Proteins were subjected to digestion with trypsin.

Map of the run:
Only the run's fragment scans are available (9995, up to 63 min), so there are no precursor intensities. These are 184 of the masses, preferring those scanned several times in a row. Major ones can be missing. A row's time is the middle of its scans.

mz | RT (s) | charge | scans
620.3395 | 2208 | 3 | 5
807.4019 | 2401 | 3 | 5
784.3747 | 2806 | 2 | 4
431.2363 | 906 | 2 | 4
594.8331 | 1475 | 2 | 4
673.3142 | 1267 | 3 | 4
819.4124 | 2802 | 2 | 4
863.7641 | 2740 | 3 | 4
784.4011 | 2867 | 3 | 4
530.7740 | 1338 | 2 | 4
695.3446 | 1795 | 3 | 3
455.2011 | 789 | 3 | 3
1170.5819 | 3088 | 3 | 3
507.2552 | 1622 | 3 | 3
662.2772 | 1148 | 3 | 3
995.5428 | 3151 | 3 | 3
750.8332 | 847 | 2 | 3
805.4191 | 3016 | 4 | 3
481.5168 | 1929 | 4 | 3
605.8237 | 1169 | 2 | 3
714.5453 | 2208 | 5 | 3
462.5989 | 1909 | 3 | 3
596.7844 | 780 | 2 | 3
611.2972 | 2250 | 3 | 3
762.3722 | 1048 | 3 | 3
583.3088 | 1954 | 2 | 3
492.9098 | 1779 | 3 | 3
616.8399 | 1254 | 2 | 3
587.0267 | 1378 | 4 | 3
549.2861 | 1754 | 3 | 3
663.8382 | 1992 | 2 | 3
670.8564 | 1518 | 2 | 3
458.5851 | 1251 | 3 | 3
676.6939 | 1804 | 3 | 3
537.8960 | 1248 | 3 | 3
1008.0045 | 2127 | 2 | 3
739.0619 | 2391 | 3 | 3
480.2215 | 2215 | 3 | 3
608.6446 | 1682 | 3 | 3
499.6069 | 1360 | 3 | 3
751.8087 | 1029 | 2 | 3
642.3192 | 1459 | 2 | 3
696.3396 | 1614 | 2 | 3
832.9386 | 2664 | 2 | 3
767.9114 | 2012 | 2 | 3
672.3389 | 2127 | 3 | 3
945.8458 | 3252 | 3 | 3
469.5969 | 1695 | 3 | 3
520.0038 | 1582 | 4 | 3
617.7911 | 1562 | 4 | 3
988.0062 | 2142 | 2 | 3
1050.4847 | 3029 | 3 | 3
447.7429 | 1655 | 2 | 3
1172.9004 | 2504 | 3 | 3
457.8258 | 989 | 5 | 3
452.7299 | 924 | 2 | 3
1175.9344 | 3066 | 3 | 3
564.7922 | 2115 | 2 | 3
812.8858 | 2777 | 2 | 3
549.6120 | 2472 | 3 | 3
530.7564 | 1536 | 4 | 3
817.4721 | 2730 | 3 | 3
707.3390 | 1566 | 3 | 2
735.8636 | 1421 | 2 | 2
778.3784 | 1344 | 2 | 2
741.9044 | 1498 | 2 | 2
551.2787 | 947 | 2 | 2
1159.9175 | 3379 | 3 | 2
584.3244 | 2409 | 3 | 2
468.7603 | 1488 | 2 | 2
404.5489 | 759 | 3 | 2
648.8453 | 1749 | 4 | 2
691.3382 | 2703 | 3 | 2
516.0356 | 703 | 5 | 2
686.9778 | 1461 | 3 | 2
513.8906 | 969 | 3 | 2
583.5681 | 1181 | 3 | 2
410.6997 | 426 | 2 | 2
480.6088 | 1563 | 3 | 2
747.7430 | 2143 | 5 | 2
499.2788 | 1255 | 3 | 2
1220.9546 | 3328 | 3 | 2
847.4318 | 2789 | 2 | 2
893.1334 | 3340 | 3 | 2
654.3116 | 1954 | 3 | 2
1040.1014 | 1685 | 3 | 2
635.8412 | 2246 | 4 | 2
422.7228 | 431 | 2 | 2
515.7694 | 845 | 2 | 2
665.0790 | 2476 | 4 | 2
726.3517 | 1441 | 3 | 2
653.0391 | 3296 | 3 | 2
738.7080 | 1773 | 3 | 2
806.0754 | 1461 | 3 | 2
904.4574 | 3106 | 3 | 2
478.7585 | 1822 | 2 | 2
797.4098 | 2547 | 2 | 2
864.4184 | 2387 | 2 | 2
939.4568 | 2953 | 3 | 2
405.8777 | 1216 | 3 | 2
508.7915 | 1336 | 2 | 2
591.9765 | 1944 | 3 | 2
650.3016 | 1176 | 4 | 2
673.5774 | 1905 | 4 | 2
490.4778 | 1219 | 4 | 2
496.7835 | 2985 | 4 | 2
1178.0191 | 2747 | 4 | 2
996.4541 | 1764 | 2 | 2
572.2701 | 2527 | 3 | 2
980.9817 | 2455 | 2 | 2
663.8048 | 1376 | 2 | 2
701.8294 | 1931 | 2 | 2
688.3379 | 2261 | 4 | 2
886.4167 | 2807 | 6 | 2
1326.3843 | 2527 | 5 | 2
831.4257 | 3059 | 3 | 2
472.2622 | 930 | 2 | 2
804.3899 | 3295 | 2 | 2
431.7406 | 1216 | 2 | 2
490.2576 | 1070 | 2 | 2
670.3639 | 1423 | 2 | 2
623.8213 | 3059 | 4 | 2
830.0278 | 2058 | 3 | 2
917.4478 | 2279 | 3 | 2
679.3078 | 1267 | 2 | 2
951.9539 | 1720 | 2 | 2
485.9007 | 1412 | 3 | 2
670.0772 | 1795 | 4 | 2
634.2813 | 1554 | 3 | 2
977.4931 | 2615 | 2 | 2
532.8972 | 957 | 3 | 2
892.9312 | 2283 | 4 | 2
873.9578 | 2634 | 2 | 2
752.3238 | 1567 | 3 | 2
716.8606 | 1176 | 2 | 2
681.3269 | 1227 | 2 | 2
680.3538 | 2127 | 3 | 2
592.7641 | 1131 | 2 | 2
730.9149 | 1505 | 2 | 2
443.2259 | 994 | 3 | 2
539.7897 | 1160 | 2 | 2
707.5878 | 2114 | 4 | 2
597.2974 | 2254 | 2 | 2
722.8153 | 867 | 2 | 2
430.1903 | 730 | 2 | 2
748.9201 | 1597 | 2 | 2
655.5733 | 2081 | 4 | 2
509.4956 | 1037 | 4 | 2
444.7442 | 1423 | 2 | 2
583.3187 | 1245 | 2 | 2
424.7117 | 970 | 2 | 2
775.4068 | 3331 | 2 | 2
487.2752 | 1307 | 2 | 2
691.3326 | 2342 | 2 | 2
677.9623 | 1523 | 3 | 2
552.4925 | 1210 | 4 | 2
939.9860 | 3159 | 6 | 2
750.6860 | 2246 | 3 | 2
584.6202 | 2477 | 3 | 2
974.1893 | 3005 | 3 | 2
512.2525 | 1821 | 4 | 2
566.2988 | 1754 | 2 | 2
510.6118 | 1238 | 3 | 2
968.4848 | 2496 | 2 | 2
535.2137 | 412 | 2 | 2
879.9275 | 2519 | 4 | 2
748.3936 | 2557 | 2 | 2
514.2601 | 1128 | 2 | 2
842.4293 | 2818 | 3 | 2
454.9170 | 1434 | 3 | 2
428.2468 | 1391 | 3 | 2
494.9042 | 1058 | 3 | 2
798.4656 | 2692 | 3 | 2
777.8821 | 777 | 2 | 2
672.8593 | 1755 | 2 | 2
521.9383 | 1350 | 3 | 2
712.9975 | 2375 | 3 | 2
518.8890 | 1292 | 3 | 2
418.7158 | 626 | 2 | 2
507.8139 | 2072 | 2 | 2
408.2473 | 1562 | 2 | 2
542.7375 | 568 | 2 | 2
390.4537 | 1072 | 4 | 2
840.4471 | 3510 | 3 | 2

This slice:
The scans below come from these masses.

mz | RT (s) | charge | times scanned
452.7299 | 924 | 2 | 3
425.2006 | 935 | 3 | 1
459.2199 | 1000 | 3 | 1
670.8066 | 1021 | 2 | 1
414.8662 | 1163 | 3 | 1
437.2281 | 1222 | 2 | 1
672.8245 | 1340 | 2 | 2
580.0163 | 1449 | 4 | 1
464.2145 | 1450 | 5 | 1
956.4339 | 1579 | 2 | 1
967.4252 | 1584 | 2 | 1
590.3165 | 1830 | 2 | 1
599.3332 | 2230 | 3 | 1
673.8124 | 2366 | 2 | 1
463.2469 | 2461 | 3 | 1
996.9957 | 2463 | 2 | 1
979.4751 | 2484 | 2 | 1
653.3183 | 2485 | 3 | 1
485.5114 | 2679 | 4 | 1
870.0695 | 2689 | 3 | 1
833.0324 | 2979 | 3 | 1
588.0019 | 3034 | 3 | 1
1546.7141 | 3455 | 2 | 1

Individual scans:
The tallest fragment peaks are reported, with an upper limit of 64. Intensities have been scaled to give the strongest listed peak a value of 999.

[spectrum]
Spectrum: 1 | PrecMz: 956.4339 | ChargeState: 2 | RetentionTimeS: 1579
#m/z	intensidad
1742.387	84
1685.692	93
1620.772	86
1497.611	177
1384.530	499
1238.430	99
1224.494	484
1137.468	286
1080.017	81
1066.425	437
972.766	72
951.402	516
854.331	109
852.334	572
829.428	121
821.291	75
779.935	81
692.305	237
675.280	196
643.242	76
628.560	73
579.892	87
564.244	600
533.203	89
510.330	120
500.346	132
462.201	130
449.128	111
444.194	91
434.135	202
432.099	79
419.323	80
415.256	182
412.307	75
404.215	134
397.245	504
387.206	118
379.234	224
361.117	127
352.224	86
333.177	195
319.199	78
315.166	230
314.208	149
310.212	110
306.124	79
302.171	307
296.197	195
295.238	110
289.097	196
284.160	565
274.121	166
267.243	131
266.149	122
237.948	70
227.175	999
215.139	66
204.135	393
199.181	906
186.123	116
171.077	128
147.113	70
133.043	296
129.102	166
ID: LLSTLC(cam)SADVC(cam)QC(cam)AEGK (0.99)
Assignments: y1 = 147.11 | y2 = 204.14 | y3 = 333.18 | y4 = 404.22 | y5 = 564.24 | y6 = 692.31 | y7 = 852.33 | y8 = 951.40 | y9 = 1066.43 | y10 = 1137.47 | y11 = 1224.49 | y12 = 1384.53 | y13 = 1497.61 | y15 = 1685.69 | b2 = 227.18 | b3 = 314.21 | b4 = 415.26 | y1-18 = 129.10 | y2-18 = 186.12 | y3-18 = 315.17 | y6-17 = 675.28 | b3-18 = 296.20 | b4-18 = 397.25 | b5-18 = 510.33 | a2 = 199.18 | TL internal = 215.14 | LC(cam) internal = 274.12 | LST-18 internal = 284.16 | C(cam)Q internal = 289.10 | LST internal = 302.17 | C(cam)AE internal = 361.12 | C(cam)SAD internal = 434.14 | C(cam)QC(cam) internal = 449.13 | STLC(cam) internal = 462.20 | Imm-C(cam) = 133.04

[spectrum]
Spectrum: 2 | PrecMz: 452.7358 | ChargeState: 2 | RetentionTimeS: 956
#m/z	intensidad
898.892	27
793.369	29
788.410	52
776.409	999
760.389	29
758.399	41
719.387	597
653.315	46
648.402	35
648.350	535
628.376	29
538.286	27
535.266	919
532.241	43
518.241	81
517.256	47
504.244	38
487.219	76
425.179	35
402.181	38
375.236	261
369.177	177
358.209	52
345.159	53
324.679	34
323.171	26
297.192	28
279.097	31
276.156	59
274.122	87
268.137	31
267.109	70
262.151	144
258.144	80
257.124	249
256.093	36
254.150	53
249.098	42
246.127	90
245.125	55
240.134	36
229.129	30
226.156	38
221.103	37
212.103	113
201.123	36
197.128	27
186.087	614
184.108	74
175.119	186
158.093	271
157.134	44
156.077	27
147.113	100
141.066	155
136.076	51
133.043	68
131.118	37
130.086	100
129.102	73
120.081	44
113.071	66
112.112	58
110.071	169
ID: (cam)-AGALC(cam)LSR (0.85)
Assignments: y1 = 175.12 | y2 = 262.15 | y3 = 375.24 | y4 = 535.27 | y4^2 = 268.14 | y5 = 648.35 | y5^2 = 324.68 | y6 = 719.39 | y7 = 776.41 | b2 = 186.09 | b3 = 257.12 | y2-17 = 245.13 | y3-17 = 358.21 | y4-18 = 517.26 | y4-17 = 518.24 | y7-18 = 758.40 | a2 = 158.09 | a3 = 229.13 | LS internal = 201.12 | LC(cam)-28 internal = 246.13 | LC(cam) internal = 274.12 | ALC(cam) internal = 345.16 | GALC(cam) internal = 402.18 | Imm-C(cam) = 133.04

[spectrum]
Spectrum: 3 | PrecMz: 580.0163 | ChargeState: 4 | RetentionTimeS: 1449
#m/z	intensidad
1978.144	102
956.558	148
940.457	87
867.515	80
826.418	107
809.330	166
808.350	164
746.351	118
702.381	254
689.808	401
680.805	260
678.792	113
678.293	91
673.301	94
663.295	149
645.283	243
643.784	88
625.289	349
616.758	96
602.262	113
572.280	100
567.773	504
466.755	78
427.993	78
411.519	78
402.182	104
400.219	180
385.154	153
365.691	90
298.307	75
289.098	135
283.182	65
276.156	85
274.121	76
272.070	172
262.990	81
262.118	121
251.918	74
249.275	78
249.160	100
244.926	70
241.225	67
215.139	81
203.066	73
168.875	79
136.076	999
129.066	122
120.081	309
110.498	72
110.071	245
ID: QC(cam)IFNYLEN(deam)GHNQHREEK (0.99)
Assignments: y2 = 276.16 | y6 = 826.42 | y7 = 940.46 | y9^2 = 567.77 | y10^2 = 625.29 | y11^2 = 689.81 | y12^2 = 746.35 | b2 = 289.10 | b3 = 402.18 | b5 = 663.30 | y11-18^2 = 680.81 | b2-17 = 272.07 | b3-17 = 385.15 | b5-18 = 645.28 | b6-18 = 808.35 | b6-17 = 809.33 | FN internal = 262.12 | C(cam)I internal = 274.12 | Imm-H = 110.07 | Imm-F = 120.08 | Imm-Y = 136.08

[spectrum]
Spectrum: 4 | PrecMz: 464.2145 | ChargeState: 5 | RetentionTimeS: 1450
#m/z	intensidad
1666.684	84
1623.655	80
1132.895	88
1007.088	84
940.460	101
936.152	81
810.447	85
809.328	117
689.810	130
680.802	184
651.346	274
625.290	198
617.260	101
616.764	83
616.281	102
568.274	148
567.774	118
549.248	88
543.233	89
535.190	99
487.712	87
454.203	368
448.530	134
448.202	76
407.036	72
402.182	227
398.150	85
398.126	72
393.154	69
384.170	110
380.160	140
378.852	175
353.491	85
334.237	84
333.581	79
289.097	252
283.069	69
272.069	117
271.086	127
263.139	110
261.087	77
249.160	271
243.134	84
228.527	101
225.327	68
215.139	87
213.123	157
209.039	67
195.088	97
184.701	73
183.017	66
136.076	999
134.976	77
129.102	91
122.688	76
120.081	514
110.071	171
ID: QC(cam)IFNYLEN(deam)GHNQHREEK (0.40)
Assignments: y7 = 940.46 | y9^2 = 567.77 | y9^3 = 378.85 | y10^2 = 625.29 | y11^2 = 689.81 | b2 = 289.10 | b3 = 402.18 | b4 = 549.25 | y1-18 = 129.10 | y10-18^2 = 616.28 | y11-18^2 = 680.80 | b2-18 = 271.09 | b2-17 = 272.07 | b3-18 = 384.17 | b6-17 = 809.33 | GH internal = 195.09 | LE-28 internal = 215.14 | LE internal = 243.13 | Imm-H = 110.07 | Imm-F = 120.08 | Imm-Y = 136.08 | y9^2+i = 568.27

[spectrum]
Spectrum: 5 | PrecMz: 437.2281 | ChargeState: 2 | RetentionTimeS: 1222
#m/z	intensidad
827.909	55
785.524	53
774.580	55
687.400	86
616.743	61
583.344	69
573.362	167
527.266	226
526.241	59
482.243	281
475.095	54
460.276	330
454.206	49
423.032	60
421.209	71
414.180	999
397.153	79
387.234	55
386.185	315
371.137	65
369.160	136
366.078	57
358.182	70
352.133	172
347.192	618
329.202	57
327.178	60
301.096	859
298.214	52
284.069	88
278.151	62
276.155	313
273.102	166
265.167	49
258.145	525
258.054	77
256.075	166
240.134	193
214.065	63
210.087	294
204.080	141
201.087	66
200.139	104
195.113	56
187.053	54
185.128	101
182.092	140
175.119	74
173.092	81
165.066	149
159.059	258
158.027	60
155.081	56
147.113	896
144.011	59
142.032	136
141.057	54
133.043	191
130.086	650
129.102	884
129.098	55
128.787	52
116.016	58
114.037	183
ID: (+26)-C(cam)NLLAEK (0.90)
Assignments: y1 = 147.11 | y2 = 276.16 | y3 = 347.19 | y4 = 460.28 | y5 = 573.36 | y6 = 687.40 | b1 = 187.05 | b2 = 301.10 | b3 = 414.18 | b4 = 527.27 | y1-18 = 129.10 | y1-17 = 130.09 | y2-18 = 258.15 | b2-17 = 284.07 | b3-17 = 397.15 | a1 = 159.06 | a2 = 273.10 | a3 = 386.19 | AE-28 internal = 173.09 | LA internal = 185.13 | AE internal = 201.09 | LLA internal = 298.21 | Imm-C(cam) = 133.04

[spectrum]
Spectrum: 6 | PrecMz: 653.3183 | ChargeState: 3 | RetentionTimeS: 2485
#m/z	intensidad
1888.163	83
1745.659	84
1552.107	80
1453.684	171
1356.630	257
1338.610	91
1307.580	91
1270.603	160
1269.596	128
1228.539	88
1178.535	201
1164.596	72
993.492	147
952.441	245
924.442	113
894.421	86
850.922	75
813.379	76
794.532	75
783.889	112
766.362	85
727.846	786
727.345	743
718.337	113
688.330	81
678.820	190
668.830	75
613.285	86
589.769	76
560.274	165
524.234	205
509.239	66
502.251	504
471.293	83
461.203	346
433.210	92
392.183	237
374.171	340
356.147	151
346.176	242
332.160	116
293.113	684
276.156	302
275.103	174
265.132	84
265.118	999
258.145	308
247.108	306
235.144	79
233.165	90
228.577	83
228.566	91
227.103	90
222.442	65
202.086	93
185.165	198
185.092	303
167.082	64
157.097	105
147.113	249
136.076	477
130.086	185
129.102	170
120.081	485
ID: EYVLPSFEVQLEPEEK plus a sodium ion in place of a proton (+21.982 Da), site not determined (0.90)
Assignments: y1 = 147.11 | y2 = 276.16 | y4 = 502.25 | y6 = 766.36 | y7 = 894.42 | y8 = 993.49 | y10 = 1269.60 | y11 = 1356.63 | y11^2 = 678.82 | y12 = 1453.68 | y12^2 = 727.35 | y13^2 = 783.89 | b2 = 293.11 | b3 = 392.18 | y1-18 = 129.10 | y1-17 = 130.09 | y2-18 = 258.15 | y11-18 = 1338.61 | y12-18^2 = 718.34 | b2-18 = 275.10 | b3-18 = 374.17 | a2 = 265.12 | PS-28 internal = 157.10 | PS-18 internal = 167.08 | PS internal = 185.09 | PE internal = 227.10 | PSF internal = 332.16 | PEE internal = 356.15 | PSFE internal = 461.20 | PSFEV internal = 560.27 | PSFEVQ internal = 688.33 | Imm-F = 120.08 | Imm-Y = 136.08 | y12^2+i = 727.85 | y10+i = 1270.60

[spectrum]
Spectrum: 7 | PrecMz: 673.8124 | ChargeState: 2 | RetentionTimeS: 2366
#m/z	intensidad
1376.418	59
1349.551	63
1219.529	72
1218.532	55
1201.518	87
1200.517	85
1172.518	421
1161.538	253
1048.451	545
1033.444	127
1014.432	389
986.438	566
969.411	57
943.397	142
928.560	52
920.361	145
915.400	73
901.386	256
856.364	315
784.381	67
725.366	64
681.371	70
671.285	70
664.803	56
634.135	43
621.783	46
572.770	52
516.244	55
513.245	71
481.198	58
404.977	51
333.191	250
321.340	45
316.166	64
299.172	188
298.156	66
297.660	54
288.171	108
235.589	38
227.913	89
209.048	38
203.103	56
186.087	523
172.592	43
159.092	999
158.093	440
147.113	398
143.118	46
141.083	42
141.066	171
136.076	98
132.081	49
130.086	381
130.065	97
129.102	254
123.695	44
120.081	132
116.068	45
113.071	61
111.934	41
ID: NALFC(cam)LDSAWK with a sodium ion in place of a proton (+21.982 Da); the site is not settled (0.90)
Assignments: y1 = 147.11 | y2 = 333.19 | y7 = 901.39 | y8 = 1048.45 | y9 = 1161.54 | b2 = 186.09 | b3 = 299.17 | b7 = 856.36 | b8 = 943.40 | b9 = 1014.43 | b10 = 1200.52 | y1-18 = 129.10 | y1-17 = 130.09 | y2-17 = 316.17 | a2 = 158.09 | a8 = 915.40 | a9 = 986.44 | a10 = 1172.52 | prec-18^2 = 664.80 | Imm-F = 120.08 | Imm-W = 159.09 | b10+i = 1201.52

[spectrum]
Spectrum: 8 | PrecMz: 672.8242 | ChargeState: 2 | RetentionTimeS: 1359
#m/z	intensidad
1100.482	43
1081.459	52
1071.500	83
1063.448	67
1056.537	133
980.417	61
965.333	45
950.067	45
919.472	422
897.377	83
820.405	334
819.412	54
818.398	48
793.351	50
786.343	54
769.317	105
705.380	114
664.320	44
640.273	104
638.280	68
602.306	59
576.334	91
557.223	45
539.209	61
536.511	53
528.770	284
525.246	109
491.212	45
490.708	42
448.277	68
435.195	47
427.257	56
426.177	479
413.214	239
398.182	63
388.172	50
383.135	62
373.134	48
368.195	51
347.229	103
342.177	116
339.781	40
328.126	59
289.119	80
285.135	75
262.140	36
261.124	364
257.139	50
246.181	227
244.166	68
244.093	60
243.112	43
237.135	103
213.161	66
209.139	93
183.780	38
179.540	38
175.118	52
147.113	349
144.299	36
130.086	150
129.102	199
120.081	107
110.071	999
ID: (+26)-DFHVDEQTTVK (0.90)
Assignments: y1 = 147.11 | y2 = 246.18 | y3 = 347.23 | y4 = 448.28 | y5 = 576.33 | y6 = 705.38 | y7 = 820.41 | y8 = 919.47 | y9 = 1056.54 | y9^2 = 528.77 | y10^2 = 602.31 | b2 = 289.12 | b3 = 426.18 | b4 = 525.25 | b5 = 640.27 | b6 = 769.32 | b7 = 897.38 | y1-18 = 129.10 | y1-17 = 130.09 | b8-18 = 980.42 | b8-18^2 = 490.71 | b9-18 = 1081.46 | a2 = 261.12 | a3 = 398.18 | HV-28 internal = 209.14 | HV internal = 237.14 | FH-28 internal = 257.14 | FH internal = 285.14 | DEQ internal = 373.13 | Imm-H = 110.07 | Imm-F = 120.08 | b8-18^2+i = 491.21

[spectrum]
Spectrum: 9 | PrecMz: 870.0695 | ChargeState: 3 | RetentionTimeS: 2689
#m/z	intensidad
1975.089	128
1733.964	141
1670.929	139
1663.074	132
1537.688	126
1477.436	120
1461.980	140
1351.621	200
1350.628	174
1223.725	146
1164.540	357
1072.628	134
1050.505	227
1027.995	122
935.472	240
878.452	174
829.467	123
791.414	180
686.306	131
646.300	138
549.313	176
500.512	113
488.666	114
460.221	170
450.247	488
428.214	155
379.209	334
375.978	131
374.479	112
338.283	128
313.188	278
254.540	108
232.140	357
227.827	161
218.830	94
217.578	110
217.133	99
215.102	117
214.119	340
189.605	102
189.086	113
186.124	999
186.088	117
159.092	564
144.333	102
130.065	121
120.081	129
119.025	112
ID: NVVDGQPFTNWWDNGSNQVAFGR (0.99)
Assignments: y2 = 232.14 | y3 = 379.21 | y4 = 450.25 | y5 = 549.31 | y7 = 791.41 | y8 = 878.45 | y9 = 935.47 | y11 = 1164.54 | y12 = 1350.63 | b2 = 214.12 | b3 = 313.19 | b4 = 428.21 | a2 = 186.12 | GQ internal = 186.09 | VD internal = 215.10 | PFTN internal = 460.22 | PFTNW internal = 646.30 | Imm-F = 120.08 | Imm-W = 159.09 | y12+i = 1351.62

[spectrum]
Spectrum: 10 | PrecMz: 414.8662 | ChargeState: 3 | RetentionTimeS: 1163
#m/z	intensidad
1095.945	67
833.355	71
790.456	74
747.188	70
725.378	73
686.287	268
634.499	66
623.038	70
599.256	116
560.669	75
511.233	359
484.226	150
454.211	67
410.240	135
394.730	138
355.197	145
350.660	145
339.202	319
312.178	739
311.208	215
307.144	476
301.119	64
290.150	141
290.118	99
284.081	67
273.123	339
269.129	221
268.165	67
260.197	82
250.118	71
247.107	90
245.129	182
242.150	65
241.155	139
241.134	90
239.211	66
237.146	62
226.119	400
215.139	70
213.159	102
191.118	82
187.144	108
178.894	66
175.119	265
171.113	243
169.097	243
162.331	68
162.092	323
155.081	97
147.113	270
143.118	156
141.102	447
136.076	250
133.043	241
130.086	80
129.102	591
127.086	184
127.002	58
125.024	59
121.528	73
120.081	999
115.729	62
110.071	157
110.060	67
ID: (+26)-AAGLAFSDGDHR (0.85)
Assignments: y1 = 175.12 | y2 = 312.18 | y4 = 484.23 | y5 = 599.26 | y6 = 686.29 | y7 = 833.36 | b2 = 169.10 | b3 = 226.12 | b4 = 339.20 | b5 = 410.24 | a2 = 141.10 | a4 = 311.21 | AGL internal = 242.15 | Imm-H = 110.07 | Imm-F = 120.08

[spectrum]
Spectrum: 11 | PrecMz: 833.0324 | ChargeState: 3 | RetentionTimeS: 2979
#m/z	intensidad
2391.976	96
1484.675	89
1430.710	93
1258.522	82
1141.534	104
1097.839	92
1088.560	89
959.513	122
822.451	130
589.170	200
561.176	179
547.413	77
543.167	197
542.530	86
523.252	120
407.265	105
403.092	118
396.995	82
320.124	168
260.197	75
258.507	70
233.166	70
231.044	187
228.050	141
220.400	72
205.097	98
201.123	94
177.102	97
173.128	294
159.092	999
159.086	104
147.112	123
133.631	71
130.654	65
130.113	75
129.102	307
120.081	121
ID: C(pyrocam)SDGWGFDATTLDEHGNMLFLK (0.40)
Assignments: y1 = 147.11 | y2 = 260.20 | y3 = 407.27 | y7 = 822.45 | y8 = 959.51 | y9 = 1088.56 | b2 = 231.04 | b4 = 403.09 | b5 = 589.17 | y1-18 = 129.10 | a5 = 561.18 | GF-28 internal = 177.10 | GF internal = 205.10 | GFD internal = 320.12 | Imm-F = 120.08 | Imm-W = 159.09

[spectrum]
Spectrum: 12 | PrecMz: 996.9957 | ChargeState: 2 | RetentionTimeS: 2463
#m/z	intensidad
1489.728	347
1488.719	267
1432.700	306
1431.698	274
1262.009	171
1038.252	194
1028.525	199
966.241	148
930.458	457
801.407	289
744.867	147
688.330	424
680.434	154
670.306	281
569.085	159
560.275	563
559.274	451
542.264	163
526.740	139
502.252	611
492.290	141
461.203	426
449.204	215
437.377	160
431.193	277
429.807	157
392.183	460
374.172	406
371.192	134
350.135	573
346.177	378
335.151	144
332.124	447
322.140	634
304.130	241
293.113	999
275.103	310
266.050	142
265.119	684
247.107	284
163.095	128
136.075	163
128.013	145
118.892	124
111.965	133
ID: EYVLPSFEVQLEPE(cam)EK (0.15); else EYVLPSFEVQLEPEE(cam)K (0.15); else EYVLPSFEVQLE(cam)PEEK (0.10)
The site of the modification is ambiguous.
Assignments for the leading candidate: y4 = 559.27 | y6 = 801.41 | y8 = 1028.53 | y12 = 1488.72 | y12^2 = 744.87 | b2 = 293.11 | b3 = 392.18 | y5-18 = 670.31 | b2-18 = 275.10 | b3-18 = 374.17 | a2 = 265.12 | QLE internal = 371.19 | PSFE internal = 461.20 | PSFEV internal = 560.28 | PSFEVQ internal = 688.33 | Imm-Y = 136.08 | y12+i = 1489.73

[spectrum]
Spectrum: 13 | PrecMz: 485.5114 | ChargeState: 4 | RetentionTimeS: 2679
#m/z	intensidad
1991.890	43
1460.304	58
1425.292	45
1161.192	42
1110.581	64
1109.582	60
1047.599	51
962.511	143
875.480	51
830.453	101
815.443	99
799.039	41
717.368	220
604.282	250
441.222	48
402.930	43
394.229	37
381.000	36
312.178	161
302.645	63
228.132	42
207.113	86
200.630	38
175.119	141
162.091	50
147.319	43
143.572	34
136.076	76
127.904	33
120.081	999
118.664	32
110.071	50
ID: FSVDRPFLFLIYEHR (0.99)
Assignments: y1 = 175.12 | y2 = 312.18 | y3 = 441.22 | y4 = 604.28 | y4^2 = 302.65 | y5 = 717.37 | y6 = 830.45 | b8 = 962.51 | b9 = 1109.58 | a2 = 207.11 | Imm-H = 110.07 | Imm-F = 120.08 | Imm-Y = 136.08 | b9+i = 1110.58

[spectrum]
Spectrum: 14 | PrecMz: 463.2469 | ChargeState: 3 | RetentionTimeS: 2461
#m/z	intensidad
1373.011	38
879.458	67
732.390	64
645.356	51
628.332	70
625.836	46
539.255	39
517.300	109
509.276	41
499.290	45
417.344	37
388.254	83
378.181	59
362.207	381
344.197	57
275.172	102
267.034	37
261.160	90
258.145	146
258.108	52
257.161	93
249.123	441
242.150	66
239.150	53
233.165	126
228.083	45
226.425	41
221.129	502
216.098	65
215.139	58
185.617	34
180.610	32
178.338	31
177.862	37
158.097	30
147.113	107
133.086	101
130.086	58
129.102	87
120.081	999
ID: TFLFFSQEIQK (0.99)
Assignments: y1 = 147.11 | y2 = 275.17 | y3 = 388.25 | y4 = 517.30 | y5 = 645.36 | y6 = 732.39 | y7 = 879.46 | b2 = 249.12 | b3 = 362.21 | b4 = 509.28 | y1-18 = 129.10 | y1-17 = 130.09 | y2-18 = 257.16 | y2-17 = 258.15 | y4-18 = 499.29 | y5-17 = 628.33 | b3-18 = 344.20 | a2 = 221.13 | SQ internal = 216.10 | FL-28 internal = 233.17 | IQ internal = 242.15 | QE internal = 258.11 | FL internal = 261.16 | Imm-F = 120.08

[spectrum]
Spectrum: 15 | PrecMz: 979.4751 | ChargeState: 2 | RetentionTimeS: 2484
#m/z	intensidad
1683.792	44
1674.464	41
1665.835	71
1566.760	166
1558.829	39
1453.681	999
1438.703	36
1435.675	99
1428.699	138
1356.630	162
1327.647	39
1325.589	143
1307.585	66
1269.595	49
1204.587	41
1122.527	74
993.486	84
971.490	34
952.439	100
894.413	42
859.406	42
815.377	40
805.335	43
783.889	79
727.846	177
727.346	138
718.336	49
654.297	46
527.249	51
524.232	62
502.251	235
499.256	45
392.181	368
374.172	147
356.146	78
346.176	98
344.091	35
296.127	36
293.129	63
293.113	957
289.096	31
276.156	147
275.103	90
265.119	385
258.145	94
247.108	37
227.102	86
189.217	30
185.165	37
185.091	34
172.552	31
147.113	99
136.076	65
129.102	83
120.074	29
Same neutral mass as scan 6, at another charge and at about the same time. Shared peaks include that scan's y4, y7, y8, y10, y11, y12, y12^2 and y13^2.
ID: EYVLPSFEVQLEPEEK and a sodium ion in place of a proton (+21.982 Da), position not fixed by the fragments (0.90)
Assignments: y1 = 147.11 | y2 = 276.16 | y4 = 502.25 | y7 = 894.41 | y8 = 993.49 | y9 = 1122.53 | y10 = 1269.60 | y11 = 1356.63 | y12 = 1453.68 | y12^2 = 727.35 | y13 = 1566.76 | y13^2 = 783.89 | y14 = 1665.84 | b2 = 293.11 | b3 = 392.18 | y1-18 = 129.10 | y2-18 = 258.15 | y12-18 = 1435.68 | y12-18^2 = 718.34 | b2-18 = 275.10 | b3-18 = 374.17 | a2 = 265.12 | PS internal = 185.09 | PE internal = 227.10 | PEE internal = 356.15 | Imm-Y = 136.08 | y12^2+i = 727.85

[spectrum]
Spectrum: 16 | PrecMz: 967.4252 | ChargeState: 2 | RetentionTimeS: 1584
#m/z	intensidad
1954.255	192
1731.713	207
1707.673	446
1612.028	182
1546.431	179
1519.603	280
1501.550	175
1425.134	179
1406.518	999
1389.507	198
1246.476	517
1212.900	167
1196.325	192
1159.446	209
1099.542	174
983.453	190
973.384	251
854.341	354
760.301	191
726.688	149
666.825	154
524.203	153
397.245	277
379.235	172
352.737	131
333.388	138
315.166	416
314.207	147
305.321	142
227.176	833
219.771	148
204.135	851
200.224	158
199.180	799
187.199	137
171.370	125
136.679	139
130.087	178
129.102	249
Compared with scan 1, this peptide measures about 21.98 Da heavier. Shared peaks include scan 1's b2, b3 and y2. Moved by the same mass: that scan's y8 to 973.38, y10 to 1159.45, y11 to 1246.48, y12 to 1406.52, y13 to 1519.60.
ID: LLSTLC(cam)SADVC(cam)QC(cam)AEGK plus a sodium ion in place of a proton (+21.982 Da), site not determined (0.90)
Assignments: y2 = 204.14 | y8 = 973.38 | y10 = 1159.45 | y11 = 1246.48 | y12 = 1406.52 | y13 = 1519.60 | y13^2 = 760.30 | y15 = 1707.67 | y15^2 = 854.34 | b2 = 227.18 | b3 = 314.21 | y1-18 = 129.10 | y1-17 = 130.09 | b4-18 = 397.25 | a2 = 199.18

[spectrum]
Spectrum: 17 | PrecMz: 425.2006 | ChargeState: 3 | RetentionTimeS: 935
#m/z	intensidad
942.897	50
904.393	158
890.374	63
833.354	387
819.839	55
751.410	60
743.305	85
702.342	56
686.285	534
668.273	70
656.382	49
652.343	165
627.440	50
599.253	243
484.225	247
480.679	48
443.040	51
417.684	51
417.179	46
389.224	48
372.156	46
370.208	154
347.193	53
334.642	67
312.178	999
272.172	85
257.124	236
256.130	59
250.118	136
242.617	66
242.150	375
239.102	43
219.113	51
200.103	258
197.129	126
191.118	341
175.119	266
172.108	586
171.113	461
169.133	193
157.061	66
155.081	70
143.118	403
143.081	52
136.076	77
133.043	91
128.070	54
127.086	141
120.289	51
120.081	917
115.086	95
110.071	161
Relative to scan 10, the neutral mass is about 31.00 Da heavier. The peaks in common include scan 10's y1, y2, y4, y5, y6 and y7. Shifted by that mass: that scan's b2 to 200.10, b3 to 257.12, b4 to 370.21.
ID: (cam)-AAGLAFSDGDHR (0.70)
Assignments: y1 = 175.12 | y2 = 312.18 | y4 = 484.23 | y4^2 = 242.62 | y5 = 599.25 | y6 = 686.29 | y7 = 833.35 | y7^2 = 417.18 | y8 = 904.39 | b2 = 200.10 | b3 = 257.12 | b4 = 370.21 | y6-18 = 668.27 | y6-18^2 = 334.64 | a2 = 172.11 | GL-28 internal = 143.12 | GL internal = 171.11 | AF-28 internal = 191.12 | AF internal = 219.11 | AGL internal = 242.15 | Imm-H = 110.07 | Imm-F = 120.08

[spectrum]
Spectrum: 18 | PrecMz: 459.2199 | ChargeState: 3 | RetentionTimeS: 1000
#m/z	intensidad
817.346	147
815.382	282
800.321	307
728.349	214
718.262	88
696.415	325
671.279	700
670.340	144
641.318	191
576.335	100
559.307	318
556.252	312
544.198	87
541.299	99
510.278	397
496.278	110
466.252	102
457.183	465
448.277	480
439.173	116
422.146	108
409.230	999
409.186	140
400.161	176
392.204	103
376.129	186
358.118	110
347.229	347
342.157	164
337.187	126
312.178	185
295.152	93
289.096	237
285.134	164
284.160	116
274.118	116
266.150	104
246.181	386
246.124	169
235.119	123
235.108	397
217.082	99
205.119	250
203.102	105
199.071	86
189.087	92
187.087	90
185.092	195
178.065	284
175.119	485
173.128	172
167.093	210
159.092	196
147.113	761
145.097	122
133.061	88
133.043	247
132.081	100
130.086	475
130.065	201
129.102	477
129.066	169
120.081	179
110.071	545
ID: DFH(cam)VDEQTTVK (0.35); else (cam)-DFHVDEQTTVK (0.20); else D(cam)FHVDEQTTVK (0.15)
The site of the modification is ambiguous.
Assignments for the leading candidate: y1 = 147.11 | y2 = 246.18 | y3 = 347.23 | y4 = 448.28 | y5 = 576.34 | b3 = 457.18 | b4 = 556.25 | b5 = 671.28 | b6 = 800.32 | y1-18 = 129.10 | y1-17 = 130.09 | y5-17 = 559.31 | b3-18 = 439.17 | a2 = 235.11 | H(cam)VD internal = 409.19 | Imm-H = 110.07 | Imm-F = 120.08

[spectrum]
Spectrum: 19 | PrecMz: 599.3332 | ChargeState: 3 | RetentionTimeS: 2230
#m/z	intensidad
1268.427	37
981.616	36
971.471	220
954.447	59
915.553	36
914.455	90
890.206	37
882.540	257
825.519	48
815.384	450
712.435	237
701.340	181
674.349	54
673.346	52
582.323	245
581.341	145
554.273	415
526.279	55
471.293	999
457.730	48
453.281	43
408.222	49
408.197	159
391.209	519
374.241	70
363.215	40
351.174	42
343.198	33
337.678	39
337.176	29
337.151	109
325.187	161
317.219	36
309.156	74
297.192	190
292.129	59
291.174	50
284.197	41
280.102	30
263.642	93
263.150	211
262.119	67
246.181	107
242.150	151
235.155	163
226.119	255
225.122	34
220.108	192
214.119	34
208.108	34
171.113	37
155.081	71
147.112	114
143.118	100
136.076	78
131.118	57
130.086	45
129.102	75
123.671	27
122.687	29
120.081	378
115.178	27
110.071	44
ID: (+26)-VHQYFNVGLIQPGAVK (0.90)
Assignments: y1 = 147.11 | y2 = 246.18 | y3 = 317.22 | y4 = 374.24 | y5 = 471.29 | y7 = 712.44 | y8 = 825.52 | y9 = 882.54 | y10 = 981.62 | b2 = 263.15 | b3 = 391.21 | b4 = 554.27 | b5 = 701.34 | b5^2 = 351.17 | b6 = 815.38 | b6^2 = 408.20 | b7 = 914.46 | b7^2 = 457.73 | b8 = 971.47 | y1-18 = 129.10 | y1-17 = 130.09 | y6-17 = 582.32 | b8-17 = 954.45 | a2 = 235.16 | a3 = 363.22 | a4 = 526.28 | a5 = 673.35 | GL-28 internal = 143.12 | PG internal = 155.08 | GL internal = 171.11 | NV internal = 214.12 | QP internal = 226.12 | IQ internal = 242.15 | FN internal = 262.12 | GLI internal = 284.20 | QY internal = 292.13 | PGAV internal = 325.19 | Imm-H = 110.07 | Imm-F = 120.08 | Imm-Y = 136.08

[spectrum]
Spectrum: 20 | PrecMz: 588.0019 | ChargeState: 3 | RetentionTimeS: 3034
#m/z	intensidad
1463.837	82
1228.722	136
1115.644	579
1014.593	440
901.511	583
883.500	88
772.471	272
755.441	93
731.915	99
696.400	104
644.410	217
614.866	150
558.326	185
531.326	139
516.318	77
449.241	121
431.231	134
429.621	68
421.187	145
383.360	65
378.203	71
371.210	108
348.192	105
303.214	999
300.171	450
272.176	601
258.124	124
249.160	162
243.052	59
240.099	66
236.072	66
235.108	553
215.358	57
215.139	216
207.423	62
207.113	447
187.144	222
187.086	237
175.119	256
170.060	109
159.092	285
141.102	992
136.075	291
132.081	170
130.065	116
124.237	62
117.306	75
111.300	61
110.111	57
ID: LWAYLTIEQLLDKR (0.99)
Assignments: y1 = 175.12 | y2 = 303.21 | y4 = 531.33 | y5 = 644.41 | y6 = 772.47 | y7 = 901.51 | y8 = 1014.59 | y9 = 1115.64 | y9^2 = 558.33 | y10 = 1228.72 | y10^2 = 614.87 | y11^2 = 696.40 | y12^2 = 731.92 | b2 = 300.17 | b3 = 371.21 | y6-17 = 755.44 | y7-18 = 883.50 | a2 = 272.18 | LT-28 internal = 187.14 | AY-28 internal = 207.11 | LT internal = 215.14 | AY internal = 235.11 | WA internal = 258.12 | AYL internal = 348.19 | YLT internal = 378.20 | WAY internal = 421.19 | AYLT internal = 449.24 | Imm-Y = 136.08 | Imm-W = 159.09

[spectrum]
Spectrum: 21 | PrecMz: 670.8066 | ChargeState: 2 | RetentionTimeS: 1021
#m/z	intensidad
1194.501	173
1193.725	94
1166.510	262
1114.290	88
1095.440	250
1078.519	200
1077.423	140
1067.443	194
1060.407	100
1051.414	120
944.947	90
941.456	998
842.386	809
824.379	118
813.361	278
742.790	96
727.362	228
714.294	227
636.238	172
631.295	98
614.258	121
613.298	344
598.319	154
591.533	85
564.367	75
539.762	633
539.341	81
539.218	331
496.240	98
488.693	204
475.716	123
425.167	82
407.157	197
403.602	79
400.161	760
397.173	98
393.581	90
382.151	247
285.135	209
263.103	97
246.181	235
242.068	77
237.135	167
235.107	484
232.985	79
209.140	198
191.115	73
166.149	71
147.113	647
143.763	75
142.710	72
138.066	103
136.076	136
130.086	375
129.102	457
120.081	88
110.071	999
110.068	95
ID: DFHVDEQTTVK and a sodium ion in place of a proton (+21.982 Da), position not fixed by the fragments (0.90)
Assignments: y1 = 147.11 | y2 = 246.18 | y6 = 727.36 | y7 = 842.39 | y8 = 941.46 | y9 = 1078.52 | y9^2 = 539.76 | y10^2 = 613.30 | b2 = 263.10 | b3 = 400.16 | b5 = 614.26 | b9 = 1095.44 | b10 = 1194.50 | y1-18 = 129.10 | y1-17 = 130.09 | y7-18 = 824.38 | b3-18 = 382.15 | b8-18^2 = 488.69 | b9-18 = 1077.42 | b9-18^2 = 539.22 | a2 = 235.11 | a9 = 1067.44 | a10 = 1166.51 | HV-28 internal = 209.14 | HV internal = 237.14 | FH internal = 285.14 | Imm-H = 110.07 | Imm-F = 120.08

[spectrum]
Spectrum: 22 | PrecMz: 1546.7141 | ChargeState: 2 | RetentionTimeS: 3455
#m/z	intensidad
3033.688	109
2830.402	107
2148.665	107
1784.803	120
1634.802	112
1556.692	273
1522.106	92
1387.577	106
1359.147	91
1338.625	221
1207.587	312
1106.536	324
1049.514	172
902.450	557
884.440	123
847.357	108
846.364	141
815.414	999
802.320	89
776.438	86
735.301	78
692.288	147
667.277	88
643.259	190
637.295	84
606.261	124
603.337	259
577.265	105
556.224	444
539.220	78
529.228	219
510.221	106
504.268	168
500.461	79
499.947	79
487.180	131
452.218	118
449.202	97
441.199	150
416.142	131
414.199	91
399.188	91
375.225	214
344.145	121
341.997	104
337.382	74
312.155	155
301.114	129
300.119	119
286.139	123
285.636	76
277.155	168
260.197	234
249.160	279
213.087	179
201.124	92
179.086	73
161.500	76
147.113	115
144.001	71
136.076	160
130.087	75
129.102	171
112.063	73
ID: YLGDQDATMSILDISMMTGFSPDVEDLK (0.99)
Assignments: y1 = 147.11 | y2 = 260.20 | y3 = 375.23 | y4 = 504.27 | y5 = 603.34 | y7 = 815.41 | y8 = 902.45 | y9 = 1049.51 | y10 = 1106.54 | y11 = 1207.59 | y12 = 1338.63 | y14 = 1556.69 | y16 = 1784.80 | b2 = 277.16 | b4 = 449.20 | b5 = 577.27 | b6 = 692.29 | y1-18 = 129.10 | y1-17 = 130.09 | y8-18 = 884.44 | b8-18 = 846.36 | b8-17 = 847.36 | a2 = 249.16 | SI internal = 201.12 | PD internal = 213.09 | LGD internal = 286.14 | SPD internal = 300.12 | GDQ internal = 301.11 | PDV internal = 312.16 | DVE internal = 344.15 | SPDV internal = 399.19 | LGDQ internal = 414.20 | GDQD internal = 416.14 | PDVE internal = 441.20 | PDVED internal = 556.22 | Imm-Y = 136.08

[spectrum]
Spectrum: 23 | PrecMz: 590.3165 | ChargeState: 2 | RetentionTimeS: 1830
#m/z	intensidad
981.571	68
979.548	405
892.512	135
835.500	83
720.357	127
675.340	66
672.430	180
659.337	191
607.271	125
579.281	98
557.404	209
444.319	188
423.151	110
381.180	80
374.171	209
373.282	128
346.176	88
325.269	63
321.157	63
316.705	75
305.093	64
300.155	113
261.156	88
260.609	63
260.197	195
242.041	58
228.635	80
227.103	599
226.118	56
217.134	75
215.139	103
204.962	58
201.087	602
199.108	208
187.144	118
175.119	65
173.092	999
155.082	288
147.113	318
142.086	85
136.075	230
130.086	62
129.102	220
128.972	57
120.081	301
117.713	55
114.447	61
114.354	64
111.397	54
ID: AESGYDIALLK (0.99)
Assignments: y1 = 147.11 | y2 = 260.20 | y3 = 373.28 | y4 = 444.32 | y5 = 557.40 | y6 = 672.43 | y7 = 835.50 | y8 = 892.51 | y9 = 979.55 | b2 = 201.09 | y1-18 = 129.10 | y1-17 = 130.09 | a2 = 173.09 | DIA internal = 300.16 | SGYD internal = 423.15 | Imm-Y = 136.08

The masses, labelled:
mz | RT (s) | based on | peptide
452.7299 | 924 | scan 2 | (cam)-AGALC(cam)LSR
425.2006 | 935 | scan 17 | (cam)-AAGLAFSDGDHR (uncertain)
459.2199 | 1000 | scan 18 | DFH(cam)VDEQTTVK (only a guess)
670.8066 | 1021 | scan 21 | DFHVDEQTTVK and a sodium ion in place of a proton (+21.982 Da), position not fixed by the fragments
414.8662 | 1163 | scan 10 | (+26)-AAGLAFSDGDHR
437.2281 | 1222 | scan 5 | (+26)-C(cam)NLLAEK
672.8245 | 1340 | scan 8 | (+26)-DFHVDEQTTVK
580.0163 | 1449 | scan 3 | QC(cam)IFNYLEN(deam)GHNQHREEK
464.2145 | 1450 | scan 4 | QC(cam)IFNYLEN(deam)GHNQHREEK (only a guess)
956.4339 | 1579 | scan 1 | LLSTLC(cam)SADVC(cam)QC(cam)AEGK
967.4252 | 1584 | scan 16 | LLSTLC(cam)SADVC(cam)QC(cam)AEGK + a sodium ion in place of a proton (+21.982 Da) (site open)
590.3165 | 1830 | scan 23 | AESGYDIALLK
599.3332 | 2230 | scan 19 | (+26)-VHQYFNVGLIQPGAVK
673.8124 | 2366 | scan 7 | NALFC(cam)LDSAWK, carrying a sodium ion in place of a proton (+21.982 Da) at an undetermined site
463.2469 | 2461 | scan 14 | TFLFFSQEIQK
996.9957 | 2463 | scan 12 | EYVLPSFEVQLEPE(cam)EK (only a guess)
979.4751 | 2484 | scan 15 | EYVLPSFEVQLEPEEK plus a sodium ion in place of a proton (+21.982 Da), site not determined
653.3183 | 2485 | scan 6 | EYVLPSFEVQLEPEEK with a sodium ion in place of a proton (+21.982 Da); the site is not settled
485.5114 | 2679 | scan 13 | FSVDRPFLFLIYEHR
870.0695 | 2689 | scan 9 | NVVDGQPFTNWWDNGSNQVAFGR
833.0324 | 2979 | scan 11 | C(pyrocam)SDGWGFDATTLDEHGNMLFLK (only a guess)
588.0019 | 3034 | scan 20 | LWAYLTIEQLLDKR
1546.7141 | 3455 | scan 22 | YLGDQDATMSILDISMMTGFSPDVEDLK